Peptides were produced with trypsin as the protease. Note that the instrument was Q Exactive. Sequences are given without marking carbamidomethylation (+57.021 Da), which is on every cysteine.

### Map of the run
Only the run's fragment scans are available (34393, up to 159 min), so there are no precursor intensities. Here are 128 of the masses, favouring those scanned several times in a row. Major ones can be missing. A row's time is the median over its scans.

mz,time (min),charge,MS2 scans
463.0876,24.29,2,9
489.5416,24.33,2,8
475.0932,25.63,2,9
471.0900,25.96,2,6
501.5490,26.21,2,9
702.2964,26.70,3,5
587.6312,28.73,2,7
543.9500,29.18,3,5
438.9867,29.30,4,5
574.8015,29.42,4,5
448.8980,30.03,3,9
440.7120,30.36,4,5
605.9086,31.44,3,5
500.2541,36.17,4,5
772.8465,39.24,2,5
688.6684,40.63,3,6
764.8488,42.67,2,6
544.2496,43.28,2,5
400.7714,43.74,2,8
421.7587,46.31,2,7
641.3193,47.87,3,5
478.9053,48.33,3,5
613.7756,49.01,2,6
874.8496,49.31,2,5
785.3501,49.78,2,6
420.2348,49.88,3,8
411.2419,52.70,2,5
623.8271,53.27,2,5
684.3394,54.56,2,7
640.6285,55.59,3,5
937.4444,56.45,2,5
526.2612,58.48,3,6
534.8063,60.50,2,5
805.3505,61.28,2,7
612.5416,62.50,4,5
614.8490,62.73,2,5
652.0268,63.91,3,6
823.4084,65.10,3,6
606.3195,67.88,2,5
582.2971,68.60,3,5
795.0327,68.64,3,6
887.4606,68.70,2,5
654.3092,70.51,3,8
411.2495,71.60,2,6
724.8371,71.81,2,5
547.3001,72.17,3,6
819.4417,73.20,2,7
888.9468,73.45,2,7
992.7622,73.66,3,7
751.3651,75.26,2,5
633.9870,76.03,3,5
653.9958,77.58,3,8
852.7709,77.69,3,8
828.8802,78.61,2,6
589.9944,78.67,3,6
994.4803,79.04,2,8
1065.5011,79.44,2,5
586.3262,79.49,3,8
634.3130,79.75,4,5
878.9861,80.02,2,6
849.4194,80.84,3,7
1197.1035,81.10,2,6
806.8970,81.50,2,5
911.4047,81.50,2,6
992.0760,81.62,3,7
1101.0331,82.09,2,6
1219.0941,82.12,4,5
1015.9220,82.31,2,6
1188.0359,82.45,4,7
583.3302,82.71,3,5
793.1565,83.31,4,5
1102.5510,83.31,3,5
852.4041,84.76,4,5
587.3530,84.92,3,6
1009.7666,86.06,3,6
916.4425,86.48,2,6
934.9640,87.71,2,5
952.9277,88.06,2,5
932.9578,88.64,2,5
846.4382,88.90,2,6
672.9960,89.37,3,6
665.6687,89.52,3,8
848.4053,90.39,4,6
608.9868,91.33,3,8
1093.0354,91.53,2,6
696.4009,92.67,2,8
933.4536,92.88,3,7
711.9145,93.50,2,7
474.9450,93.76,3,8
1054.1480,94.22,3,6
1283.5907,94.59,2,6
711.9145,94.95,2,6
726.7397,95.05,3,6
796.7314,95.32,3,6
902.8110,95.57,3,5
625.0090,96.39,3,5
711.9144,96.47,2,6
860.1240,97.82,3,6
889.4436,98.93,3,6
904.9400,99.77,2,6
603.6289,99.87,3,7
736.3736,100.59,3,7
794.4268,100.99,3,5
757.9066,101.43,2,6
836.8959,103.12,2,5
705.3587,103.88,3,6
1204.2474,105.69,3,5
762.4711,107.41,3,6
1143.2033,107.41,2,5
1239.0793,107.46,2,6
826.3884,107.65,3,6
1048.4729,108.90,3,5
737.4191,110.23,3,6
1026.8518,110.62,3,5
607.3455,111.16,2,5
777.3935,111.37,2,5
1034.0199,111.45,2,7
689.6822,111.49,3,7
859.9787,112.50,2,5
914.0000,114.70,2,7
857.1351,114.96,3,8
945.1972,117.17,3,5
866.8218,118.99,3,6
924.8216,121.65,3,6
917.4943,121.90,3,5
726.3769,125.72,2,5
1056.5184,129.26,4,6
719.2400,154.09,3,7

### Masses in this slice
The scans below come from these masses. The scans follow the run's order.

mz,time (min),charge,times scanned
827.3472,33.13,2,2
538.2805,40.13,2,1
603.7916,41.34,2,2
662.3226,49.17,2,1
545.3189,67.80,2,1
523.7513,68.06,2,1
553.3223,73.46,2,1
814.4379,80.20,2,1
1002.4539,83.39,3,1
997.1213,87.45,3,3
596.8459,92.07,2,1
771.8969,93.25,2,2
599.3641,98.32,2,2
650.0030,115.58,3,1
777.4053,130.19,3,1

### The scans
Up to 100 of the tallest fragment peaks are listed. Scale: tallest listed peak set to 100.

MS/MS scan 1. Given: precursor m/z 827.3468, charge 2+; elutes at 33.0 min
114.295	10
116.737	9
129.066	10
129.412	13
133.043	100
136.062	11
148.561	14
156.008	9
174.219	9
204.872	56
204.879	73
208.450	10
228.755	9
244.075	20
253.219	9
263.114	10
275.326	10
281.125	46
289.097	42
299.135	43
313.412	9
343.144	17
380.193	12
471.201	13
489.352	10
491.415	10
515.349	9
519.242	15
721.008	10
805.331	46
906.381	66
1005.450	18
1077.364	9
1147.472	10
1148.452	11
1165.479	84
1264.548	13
What each peak is: 129.066 b2 | 133.043 imm. C(cam) | 289.097 b3 | 471.201 b5-H2O | 519.242 y4 | 805.331 y7 | 906.381 b9 | 1005.450 y9 | 1147.472 y10-H2O | 1148.452 y10-NH3 | 1165.479 y10 | 1264.548 y11
Rank 1: GACTVCVTGNDNEEK
Match probability: 0.99

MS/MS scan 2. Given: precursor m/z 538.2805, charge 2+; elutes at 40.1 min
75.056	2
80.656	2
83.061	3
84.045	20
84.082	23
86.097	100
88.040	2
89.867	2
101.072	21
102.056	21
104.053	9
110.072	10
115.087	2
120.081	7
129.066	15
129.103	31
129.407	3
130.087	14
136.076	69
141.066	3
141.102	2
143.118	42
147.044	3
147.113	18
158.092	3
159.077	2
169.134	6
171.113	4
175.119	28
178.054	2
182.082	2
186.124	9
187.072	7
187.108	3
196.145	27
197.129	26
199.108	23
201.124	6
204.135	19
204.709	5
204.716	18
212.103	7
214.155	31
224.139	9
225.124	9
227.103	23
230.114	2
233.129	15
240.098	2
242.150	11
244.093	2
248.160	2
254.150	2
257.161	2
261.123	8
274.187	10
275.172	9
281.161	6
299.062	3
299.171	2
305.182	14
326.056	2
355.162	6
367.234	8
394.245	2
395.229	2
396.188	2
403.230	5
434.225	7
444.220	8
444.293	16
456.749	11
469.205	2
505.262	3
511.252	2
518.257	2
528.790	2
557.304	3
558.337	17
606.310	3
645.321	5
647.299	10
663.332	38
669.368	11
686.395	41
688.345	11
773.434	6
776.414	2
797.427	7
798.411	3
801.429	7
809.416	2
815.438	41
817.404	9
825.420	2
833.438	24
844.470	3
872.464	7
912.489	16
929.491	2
What each peak is: 84.045 imm. E-H2O | 86.097 imm. L/I | 101.072 imm. Q | 102.056 imm. E | 136.076 imm. Y | 158.092 y1-NH3 | 175.119 y1 | 233.129 a2 | 257.161 y2-NH3 | 261.123 b2 | 274.187 y2 | 355.162 int PEQ | 444.293 y4 | 456.749 y8(2+) | 469.205 int PEQN | 558.337 y5 | 669.368 y6-NH3 | 686.395 y6 | 797.427 y7-H2O | 798.411 y7-NH3 | 815.438 y7 | 912.489 y8
Rank 1: YPEQNGLVR
Match probability: 0.99

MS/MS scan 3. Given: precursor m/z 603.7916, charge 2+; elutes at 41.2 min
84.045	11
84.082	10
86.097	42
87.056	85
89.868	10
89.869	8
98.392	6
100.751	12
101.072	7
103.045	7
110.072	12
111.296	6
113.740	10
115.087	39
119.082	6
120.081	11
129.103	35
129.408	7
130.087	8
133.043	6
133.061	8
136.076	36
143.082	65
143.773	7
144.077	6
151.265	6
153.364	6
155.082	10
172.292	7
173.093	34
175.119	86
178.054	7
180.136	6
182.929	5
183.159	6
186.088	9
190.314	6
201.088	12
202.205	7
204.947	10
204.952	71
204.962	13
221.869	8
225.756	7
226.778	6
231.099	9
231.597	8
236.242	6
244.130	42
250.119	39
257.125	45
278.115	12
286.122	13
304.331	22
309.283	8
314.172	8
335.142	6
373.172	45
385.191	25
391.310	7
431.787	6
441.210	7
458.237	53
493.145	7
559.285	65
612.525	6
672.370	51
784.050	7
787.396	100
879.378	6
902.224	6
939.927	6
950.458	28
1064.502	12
What each peak is: 86.097 imm. L/I | 87.056 imm. N | 115.087 a2 | 136.076 imm. Y | 143.082 b2 | 175.119 y1 | 186.088 int AN | 250.119 int NY-CO | 257.125 b3 | 278.115 int NY | 441.210 y4-NH3 | 458.237 y4 | 559.285 y5 | 672.370 y6 | 787.396 y7 | 950.458 y8 | 1064.502 y9
Rank 1: AANYDITPADR
Match probability: 0.99

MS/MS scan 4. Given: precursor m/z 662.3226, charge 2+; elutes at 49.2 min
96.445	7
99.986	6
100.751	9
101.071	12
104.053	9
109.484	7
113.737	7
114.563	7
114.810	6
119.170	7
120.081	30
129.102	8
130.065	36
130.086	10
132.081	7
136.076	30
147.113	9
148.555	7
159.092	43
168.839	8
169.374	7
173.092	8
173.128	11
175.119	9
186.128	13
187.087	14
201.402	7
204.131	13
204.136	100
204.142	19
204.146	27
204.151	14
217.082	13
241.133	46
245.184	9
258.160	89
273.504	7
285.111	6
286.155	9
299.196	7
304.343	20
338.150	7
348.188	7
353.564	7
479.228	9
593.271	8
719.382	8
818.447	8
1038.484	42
What each peak is: 104.053 imm. M | 129.102 y1-H2O | 130.086 y1-NH3 | 147.113 y1 | 159.092 imm. W | 258.160 a2 | 286.155 b2 | 348.188 y3 | 479.228 y4 | 593.271 y5 | 1038.484 y10
Rank 1: WVSTSVANMNSK
Match probability: 0.90

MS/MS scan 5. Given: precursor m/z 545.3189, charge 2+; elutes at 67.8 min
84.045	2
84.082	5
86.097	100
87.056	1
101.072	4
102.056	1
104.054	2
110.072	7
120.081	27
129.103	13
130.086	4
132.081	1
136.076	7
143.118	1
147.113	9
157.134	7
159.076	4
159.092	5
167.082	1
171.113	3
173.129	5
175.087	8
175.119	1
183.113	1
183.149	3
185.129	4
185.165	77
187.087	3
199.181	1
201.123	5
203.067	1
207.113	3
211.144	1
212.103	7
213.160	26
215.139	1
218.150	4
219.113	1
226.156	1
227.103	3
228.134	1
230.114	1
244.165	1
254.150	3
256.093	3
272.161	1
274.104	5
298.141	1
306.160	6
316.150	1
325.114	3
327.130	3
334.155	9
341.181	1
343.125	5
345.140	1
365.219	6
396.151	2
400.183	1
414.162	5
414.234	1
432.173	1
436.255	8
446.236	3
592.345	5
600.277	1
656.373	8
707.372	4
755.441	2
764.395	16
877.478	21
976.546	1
What each peak is: 84.082 imm. K-NH3 | 86.097 imm. L/I | 120.081 imm. F | 129.103 y1-H2O | 130.086 y1-NH3 | 143.118 int LG-CO | 147.113 y1 | 171.113 int LG | 185.165 a2 | 201.123 y2-NH3 | 213.160 b2 | 218.150 y2 | 219.113 int AF | 228.134 int GVA | 365.219 y3 | 436.255 y4 | 592.345 y6 | 707.372 y7 | 764.395 y8 | 877.478 y9 | 976.546 y10
Rank 1: LVLGDGVAFAK
Match probability: 0.99

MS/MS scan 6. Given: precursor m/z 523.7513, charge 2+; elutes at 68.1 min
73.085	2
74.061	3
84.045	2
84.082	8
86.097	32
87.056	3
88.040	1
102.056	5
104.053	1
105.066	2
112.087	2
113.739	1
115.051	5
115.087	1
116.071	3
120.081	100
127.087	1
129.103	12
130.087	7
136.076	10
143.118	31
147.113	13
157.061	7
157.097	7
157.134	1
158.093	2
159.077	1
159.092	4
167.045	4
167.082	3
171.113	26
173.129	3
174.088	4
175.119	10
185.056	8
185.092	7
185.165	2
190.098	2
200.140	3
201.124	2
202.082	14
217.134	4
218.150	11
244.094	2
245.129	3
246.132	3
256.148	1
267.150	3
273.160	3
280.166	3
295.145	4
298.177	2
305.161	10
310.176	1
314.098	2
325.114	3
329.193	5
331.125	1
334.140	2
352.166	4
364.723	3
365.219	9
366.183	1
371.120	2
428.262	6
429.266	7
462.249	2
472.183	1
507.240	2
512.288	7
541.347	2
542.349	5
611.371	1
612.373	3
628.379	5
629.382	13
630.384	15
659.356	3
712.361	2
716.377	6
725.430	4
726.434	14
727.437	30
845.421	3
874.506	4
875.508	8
What each peak is: 84.045 imm. E-H2O | 84.082 imm. K-NH3 | 87.056 imm. N | 102.056 imm. E | 120.081 imm. F | 129.103 y1-H2O | 130.087 y1-NH3 | 147.113 y1 | 174.088 a2 | 185.056 b2-NH3 | 200.140 y2-H2O | 201.124 y2-NH3 | 202.082 b2 | 218.150 y2 | 314.098 b3-NH3 | 331.125 b3 | 334.140 int EGF | 352.166 int GFF | 365.219 y3 | 366.183 int FFA | 371.120 b4-NH3 | 512.288 y4 | 659.356 y5 | 716.377 y6 | 845.421 y7
Rank 1: SNEGFFFAK
Match probability: 0.99

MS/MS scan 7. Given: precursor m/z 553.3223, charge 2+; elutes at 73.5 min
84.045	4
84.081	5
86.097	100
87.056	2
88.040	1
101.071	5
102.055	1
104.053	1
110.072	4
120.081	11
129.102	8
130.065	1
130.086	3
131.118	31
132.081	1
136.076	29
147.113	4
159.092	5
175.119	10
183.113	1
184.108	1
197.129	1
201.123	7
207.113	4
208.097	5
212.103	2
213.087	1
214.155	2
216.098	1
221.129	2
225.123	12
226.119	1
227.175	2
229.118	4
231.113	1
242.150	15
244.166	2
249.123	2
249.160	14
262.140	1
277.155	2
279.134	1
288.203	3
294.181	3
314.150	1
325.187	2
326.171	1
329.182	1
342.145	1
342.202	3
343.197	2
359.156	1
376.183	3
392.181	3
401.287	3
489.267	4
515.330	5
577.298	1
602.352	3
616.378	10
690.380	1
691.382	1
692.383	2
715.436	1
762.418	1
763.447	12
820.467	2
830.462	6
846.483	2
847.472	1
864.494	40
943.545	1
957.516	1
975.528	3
What each peak is: 84.045 imm. Q-NH3 | 86.097 imm. L/I | 87.056 imm. N | 101.071 imm. Q | 120.081 imm. F | 175.119 y1 | 214.155 a2 | 216.098 int TN | 221.129 int TF-CO | 225.123 b2-NH3 | 227.175 int LL | 231.113 int TF-H2O | 242.150 b2 | 249.123 int TF | 288.203 y2 | 325.187 b3-H2O | 326.171 b3-NH3 | 329.182 int TNL | 343.197 b3 | 401.287 y3 | 515.330 y4 | 616.378 y5 | 763.447 y6 | 846.483 y7-H2O | 847.472 y7-NH3 | 864.494 y7 | 975.528 y8-NH3
Rank 1: LQTFTNLLR
Match probability: 0.99

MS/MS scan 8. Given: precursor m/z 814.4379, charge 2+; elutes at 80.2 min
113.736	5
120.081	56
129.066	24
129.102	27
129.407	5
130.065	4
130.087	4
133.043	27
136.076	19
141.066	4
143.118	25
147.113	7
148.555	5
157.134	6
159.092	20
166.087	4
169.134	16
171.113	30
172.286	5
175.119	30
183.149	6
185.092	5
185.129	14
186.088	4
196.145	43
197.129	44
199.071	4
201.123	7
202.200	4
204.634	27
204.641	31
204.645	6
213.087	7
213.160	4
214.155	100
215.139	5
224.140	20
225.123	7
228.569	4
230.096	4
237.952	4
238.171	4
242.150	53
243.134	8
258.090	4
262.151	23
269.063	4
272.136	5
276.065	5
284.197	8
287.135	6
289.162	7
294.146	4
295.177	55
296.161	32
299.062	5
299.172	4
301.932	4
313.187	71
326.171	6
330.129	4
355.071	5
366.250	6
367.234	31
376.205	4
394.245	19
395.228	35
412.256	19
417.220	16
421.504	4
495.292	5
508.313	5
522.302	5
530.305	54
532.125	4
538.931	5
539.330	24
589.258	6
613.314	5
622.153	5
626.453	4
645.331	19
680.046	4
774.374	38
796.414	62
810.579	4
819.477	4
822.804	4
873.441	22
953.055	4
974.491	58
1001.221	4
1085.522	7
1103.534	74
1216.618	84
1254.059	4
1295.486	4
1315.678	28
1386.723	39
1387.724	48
What each peak is: 143.118 int AV-CO | 157.134 int IA-CO | 171.113 int AV | 175.119 y1 | 185.129 int IA | 201.123 int TV | 213.160 int VL | 214.155 a2 | 215.139 int LE-CO | 224.140 b2-H2O | 225.123 b2-NH3 | 242.150 b2 | 243.134 int LE | 272.136 y2-NH3 | 284.197 int IAV | 289.162 y2 | 295.177 b3-H2O | 296.161 b3-NH3 | 313.187 b3 | 394.245 b4-H2O | 395.228 b4-NH3 | 412.256 b4 | 417.220 y3 | 508.313 b5-NH3 | 530.305 y4 | 645.331 y5 | 774.374 y6 | 873.441 y7 | 974.491 y8 | 1085.522 y9-H2O | 1103.534 y9 | 1216.618 y10 | 1315.678 y11 | 1386.723 y12 | 1387.724 y12 13C
Rank 1: QIAVLETVEDIQNR
Match probability: 0.99

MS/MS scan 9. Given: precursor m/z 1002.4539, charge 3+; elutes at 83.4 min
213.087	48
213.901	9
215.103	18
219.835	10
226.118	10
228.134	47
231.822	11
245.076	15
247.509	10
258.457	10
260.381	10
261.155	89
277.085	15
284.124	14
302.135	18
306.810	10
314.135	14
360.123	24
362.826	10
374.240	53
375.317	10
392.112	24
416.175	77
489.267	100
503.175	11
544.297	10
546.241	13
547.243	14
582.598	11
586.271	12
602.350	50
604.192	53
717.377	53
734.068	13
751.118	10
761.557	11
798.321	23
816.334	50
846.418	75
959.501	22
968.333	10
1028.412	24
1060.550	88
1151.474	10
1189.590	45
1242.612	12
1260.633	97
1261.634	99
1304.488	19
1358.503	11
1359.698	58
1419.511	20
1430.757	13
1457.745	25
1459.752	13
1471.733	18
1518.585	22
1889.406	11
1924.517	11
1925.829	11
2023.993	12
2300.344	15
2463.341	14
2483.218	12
What each peak is: 213.087 int PD | 215.103 int DV | 228.134 int VQ | 245.076 int ED | 261.155 y2 | 277.085 int M[Oxidation]E | 284.124 int AET-H2O | 302.135 int AET | 314.135 int PES | 360.123 int PDM[Oxidation] | 374.240 y3 | 392.112 int DM[Oxidation]E | 416.175 b3 | 489.267 y4 | 602.350 y5 | 604.192 int PDM[Oxidation]ED | 717.377 y6 | 798.321 b7-H2O | 816.334 b7 | 846.418 y7 | 959.501 y8 | 1028.412 b9 | 1060.550 y9 | 1189.590 y10 | 1242.612 y11-H2O | 1260.633 y11 | 1261.634 y11 13C | 1304.488 b11 | 1359.698 y12 | 1419.511 b12 | 1518.585 b13
Rank 1: FMHPESSPDM[Oxidation]EDVQVAETIEDIDLNK
Match probability: 0.99

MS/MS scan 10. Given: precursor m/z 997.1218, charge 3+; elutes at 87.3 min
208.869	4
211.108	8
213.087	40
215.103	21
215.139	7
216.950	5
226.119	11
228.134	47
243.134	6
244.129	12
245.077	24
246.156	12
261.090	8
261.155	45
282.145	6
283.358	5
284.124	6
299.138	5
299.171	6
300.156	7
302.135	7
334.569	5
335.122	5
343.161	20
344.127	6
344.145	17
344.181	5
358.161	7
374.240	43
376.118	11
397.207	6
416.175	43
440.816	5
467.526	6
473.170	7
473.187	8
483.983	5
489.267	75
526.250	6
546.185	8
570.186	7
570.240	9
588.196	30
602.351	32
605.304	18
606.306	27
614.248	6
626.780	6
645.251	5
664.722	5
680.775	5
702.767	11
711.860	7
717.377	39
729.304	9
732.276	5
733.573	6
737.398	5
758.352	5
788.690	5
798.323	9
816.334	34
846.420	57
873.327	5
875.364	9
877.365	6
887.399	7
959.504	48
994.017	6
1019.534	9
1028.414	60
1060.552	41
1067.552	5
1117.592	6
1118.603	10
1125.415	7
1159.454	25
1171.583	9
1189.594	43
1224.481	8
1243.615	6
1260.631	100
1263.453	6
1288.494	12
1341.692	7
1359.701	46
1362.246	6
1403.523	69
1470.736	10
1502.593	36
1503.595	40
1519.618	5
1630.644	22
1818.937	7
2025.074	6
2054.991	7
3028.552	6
Against scan 9, the neutral mass is about 16.00 Da lighter. Shared peaks include that scan's y5, y6, y7, y8, y9, y10, y11 and y12. Shifted by that mass: scan 9's b11 to 1288.494, b12 to 1403.523, b13 to 1502.593.
What each peak is: 213.087 int PD | 215.103 int DV | 215.139 int TI | 228.134 int VQ | 243.134 int IE | 244.129 y2-NH3 | 245.077 int ED | 261.090 int ME | 261.155 y2 | 282.145 int VAE-H2O | 284.124 int AET-H2O | 299.171 int QVA | 300.156 int VAE | 302.135 int AET | 343.161 int DVQ | 344.127 int PDM | 344.145 int EDV | 344.181 int ETI | 358.161 int IED | 374.240 y3 | 376.118 int DME | 416.175 b3 | 473.170 int PDME | 473.187 int EDID | 489.267 y4 | 588.196 int PDMED | 602.351 y5 | 717.377 y6 | 729.304 b6 | 798.323 b7-H2O | 816.334 b7 | 846.420 y7 | 959.504 y8 | 1028.414 b9 | 1060.552 y9 | 1159.454 b10 | 1171.583 y10-H2O | 1189.594 y10 | 1243.615 y11-NH3 | 1260.631 y11 | 1288.494 b11 | 1341.692 y12-H2O | 1359.701 y12 | 1403.523 b12 | 1470.736 y13-NH3 | 1502.593 b13 | 1503.595 b13 13C | 1630.644 b14
Rank 1: FMHPESSPDMEDVQVAETIEDIDLNK
Match probability: 0.99

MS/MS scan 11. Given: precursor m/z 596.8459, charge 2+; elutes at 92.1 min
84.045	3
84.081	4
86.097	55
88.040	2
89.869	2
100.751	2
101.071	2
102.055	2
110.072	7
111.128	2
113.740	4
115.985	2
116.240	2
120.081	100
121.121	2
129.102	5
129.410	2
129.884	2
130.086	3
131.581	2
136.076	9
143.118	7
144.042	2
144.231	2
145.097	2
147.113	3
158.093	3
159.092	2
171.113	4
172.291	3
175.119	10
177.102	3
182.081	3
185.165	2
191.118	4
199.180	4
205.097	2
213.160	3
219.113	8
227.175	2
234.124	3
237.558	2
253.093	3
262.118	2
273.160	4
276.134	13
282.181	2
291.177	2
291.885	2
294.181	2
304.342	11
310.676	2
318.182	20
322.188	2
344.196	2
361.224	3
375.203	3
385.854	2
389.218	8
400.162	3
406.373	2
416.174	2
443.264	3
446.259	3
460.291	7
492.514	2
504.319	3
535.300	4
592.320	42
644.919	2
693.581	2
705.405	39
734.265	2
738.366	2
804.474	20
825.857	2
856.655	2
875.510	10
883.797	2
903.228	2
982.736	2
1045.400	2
What each peak is: 86.097 imm. L/I | 120.081 imm. F | 143.118 a2 | 158.093 y1-NH3 | 171.113 b2 | 175.119 y1 | 177.102 int GF-CO | 185.165 int VL-CO | 191.118 int FA-CO | 205.097 int GF | 213.160 int VL | 219.113 int FA | 234.124 int NF-CO | 262.118 int NF | 276.134 int GFA | 318.182 b3 | 322.188 y2 | 361.224 a4 | 375.203 int GFAV | 389.218 b4 | 535.300 y4 | 592.320 y5 | 705.405 y6 | 804.474 y7 | 875.510 y8
Rank 1: LGFAVLGVNFR
Match probability: 0.99

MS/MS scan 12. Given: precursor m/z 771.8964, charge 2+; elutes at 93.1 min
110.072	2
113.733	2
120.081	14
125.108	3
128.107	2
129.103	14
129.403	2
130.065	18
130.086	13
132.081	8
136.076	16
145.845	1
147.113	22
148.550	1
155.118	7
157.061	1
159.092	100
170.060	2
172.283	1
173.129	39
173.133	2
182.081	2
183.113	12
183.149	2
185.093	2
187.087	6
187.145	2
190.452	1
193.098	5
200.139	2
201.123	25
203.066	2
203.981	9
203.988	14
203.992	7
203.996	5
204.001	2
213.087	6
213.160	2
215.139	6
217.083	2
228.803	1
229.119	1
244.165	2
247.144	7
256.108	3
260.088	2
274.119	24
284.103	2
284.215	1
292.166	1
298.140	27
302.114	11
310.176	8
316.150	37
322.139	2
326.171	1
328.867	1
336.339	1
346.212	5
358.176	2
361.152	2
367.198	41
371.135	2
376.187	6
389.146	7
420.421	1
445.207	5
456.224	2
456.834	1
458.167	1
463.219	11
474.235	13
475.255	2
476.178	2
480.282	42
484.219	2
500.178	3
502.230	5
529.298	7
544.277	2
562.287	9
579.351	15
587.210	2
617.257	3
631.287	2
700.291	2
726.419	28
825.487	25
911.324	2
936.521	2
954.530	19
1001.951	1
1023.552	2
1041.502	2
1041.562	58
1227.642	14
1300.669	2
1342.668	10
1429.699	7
What each peak is: 120.081 imm. F | 129.103 y1-H2O | 130.086 y1-NH3 | 136.076 imm. Y | 147.113 y1 | 159.092 imm. W | 173.129 a2 | 183.113 b2-H2O | 201.123 b2 | 203.066 int SD | 213.160 int VI | 217.083 int SE | 229.119 int EV | 247.144 int VF | 256.108 int WS-H2O | 274.119 int WS | 292.166 y2-H2O | 298.140 b3-H2O | 302.114 int DW | 310.176 y2 | 316.150 b3 | 346.212 int VFV | 358.176 int EVF-H2O | 367.198 y3 | 371.135 int SDW-H2O | 376.187 int EVF | 389.146 int SDW | 463.219 int SEVF | 474.235 a4 | 475.255 int EVFV | 476.178 int SDWS | 480.282 y4 | 484.219 b4-H2O | 502.230 b4 | 579.351 y5 | 700.291 b6-H2O | 726.419 y6 | 825.487 y7 | 936.521 y8-H2O | 954.530 y8 | 1023.552 y9-H2O | 1041.562 y9 | 1227.642 y10 | 1342.668 y11 | 1429.699 y12
Rank 1: LSDWSEVFVIGYK
Match probability: 0.99

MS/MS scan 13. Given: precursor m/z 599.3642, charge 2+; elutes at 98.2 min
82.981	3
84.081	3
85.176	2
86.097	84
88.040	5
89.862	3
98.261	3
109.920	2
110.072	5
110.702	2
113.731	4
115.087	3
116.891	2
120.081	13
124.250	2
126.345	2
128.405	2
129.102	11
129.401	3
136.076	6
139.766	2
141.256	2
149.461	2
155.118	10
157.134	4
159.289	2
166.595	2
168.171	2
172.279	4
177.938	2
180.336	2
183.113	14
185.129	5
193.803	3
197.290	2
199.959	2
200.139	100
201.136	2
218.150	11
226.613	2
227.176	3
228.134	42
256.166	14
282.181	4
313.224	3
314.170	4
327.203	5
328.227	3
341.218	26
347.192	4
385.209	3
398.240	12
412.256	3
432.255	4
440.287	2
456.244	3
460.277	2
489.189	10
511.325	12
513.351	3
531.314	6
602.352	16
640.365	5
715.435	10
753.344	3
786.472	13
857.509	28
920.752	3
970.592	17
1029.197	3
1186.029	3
What each peak is: 84.081 imm. K-NH3 | 86.097 imm. L/I | 129.102 y1-H2O | 157.134 int LA-CO | 185.129 int LA | 200.139 a2 | 218.150 y2 | 227.176 int LL | 228.134 b2 | 256.166 int LAA | 313.224 a3 | 314.170 int ALE | 327.203 int AAIA | 341.218 b3 | 347.192 y3 | 385.209 int AALE | 412.256 b4 | 460.277 y4 | 531.314 y5 | 602.352 y6 | 715.435 y7 | 786.472 y8 | 857.509 y9 | 970.592 y10
Rank 1: NLLAAIAALEAK
Match probability: 0.99

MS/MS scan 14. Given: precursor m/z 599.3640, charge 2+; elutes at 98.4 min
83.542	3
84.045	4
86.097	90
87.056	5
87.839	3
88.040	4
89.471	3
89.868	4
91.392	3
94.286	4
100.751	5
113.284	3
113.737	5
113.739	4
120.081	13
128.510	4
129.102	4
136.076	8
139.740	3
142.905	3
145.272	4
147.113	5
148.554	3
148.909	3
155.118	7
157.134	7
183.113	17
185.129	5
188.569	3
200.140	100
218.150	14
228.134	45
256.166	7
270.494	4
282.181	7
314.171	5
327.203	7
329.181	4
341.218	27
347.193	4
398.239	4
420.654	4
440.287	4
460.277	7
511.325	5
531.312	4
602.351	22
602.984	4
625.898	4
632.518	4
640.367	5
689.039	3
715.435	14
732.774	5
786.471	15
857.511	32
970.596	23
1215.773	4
Same precursor as scan 13 and at about the same time. Recurring here: that scan's y3, y4, y5, y6, y7, y8, y9 and y10.
What each peak is: 84.045 imm. E-H2O | 86.097 imm. L/I | 87.056 a1 | 129.102 y1-H2O | 147.113 y1 | 157.134 int LA-CO | 185.129 int LA | 200.140 a2 | 218.150 y2 | 228.134 b2 | 256.166 int LAA | 314.171 int ALE | 327.203 int AAIA | 329.181 y3-H2O | 341.218 b3 | 347.193 y3 | 460.277 y4 | 531.312 y5 | 602.351 y6 | 715.435 y7 | 786.471 y8 | 857.511 y9 | 970.596 y10
Rank 1: NLLAAIAALEAK
Match probability: 0.99

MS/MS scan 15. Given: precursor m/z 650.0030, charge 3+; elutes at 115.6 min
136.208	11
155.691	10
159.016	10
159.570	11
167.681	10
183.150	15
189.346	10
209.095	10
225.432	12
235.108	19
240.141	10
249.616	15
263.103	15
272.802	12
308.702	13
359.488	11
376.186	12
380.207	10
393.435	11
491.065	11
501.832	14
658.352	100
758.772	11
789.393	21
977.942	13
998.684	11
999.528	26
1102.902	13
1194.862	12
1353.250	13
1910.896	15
What each peak is: 235.108 a2 | 263.103 b2 | 376.186 b3 | 658.352 y6 | 789.393 y7 | 999.528 y9
Rank 1: DFLMETLVPLMPSLGER
Match probability: 0.90

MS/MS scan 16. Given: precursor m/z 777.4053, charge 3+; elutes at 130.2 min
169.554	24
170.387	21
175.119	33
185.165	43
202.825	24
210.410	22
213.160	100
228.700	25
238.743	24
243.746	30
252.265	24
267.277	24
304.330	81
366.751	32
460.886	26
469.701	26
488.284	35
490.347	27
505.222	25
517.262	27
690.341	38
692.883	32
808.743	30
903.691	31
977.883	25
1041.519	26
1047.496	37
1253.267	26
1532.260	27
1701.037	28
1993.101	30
What each peak is: 175.119 y1 | 185.165 a2 | 213.160 b2 | 488.284 y4 | 690.341 y6 | 1047.496 y9
Rank 1: IVVLESDLTEALDELSDALER
Match probability: 0.90

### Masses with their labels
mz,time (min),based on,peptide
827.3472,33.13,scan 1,GACTVCVTGNDNEEK
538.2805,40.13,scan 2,YPEQNGLVR
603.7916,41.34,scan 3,AANYDITPADR
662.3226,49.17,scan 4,WVSTSVANMNSK
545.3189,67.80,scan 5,LVLGDGVAFAK
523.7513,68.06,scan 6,SNEGFFFAK
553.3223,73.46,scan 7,LQTFTNLLR
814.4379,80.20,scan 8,QIAVLETVEDIQNR
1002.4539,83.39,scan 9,FMHPESSPDM[Oxidation]EDVQVAETIEDIDLNK
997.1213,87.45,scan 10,FMHPESSPDMEDVQVAETIEDIDLNK
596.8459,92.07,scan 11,LGFAVLGVNFR
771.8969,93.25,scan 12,LSDWSEVFVIGYK
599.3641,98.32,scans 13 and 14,NLLAAIAALEAK
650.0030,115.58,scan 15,DFLMETLVPLMPSLGER
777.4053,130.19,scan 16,IVVLESDLTEALDELSDALER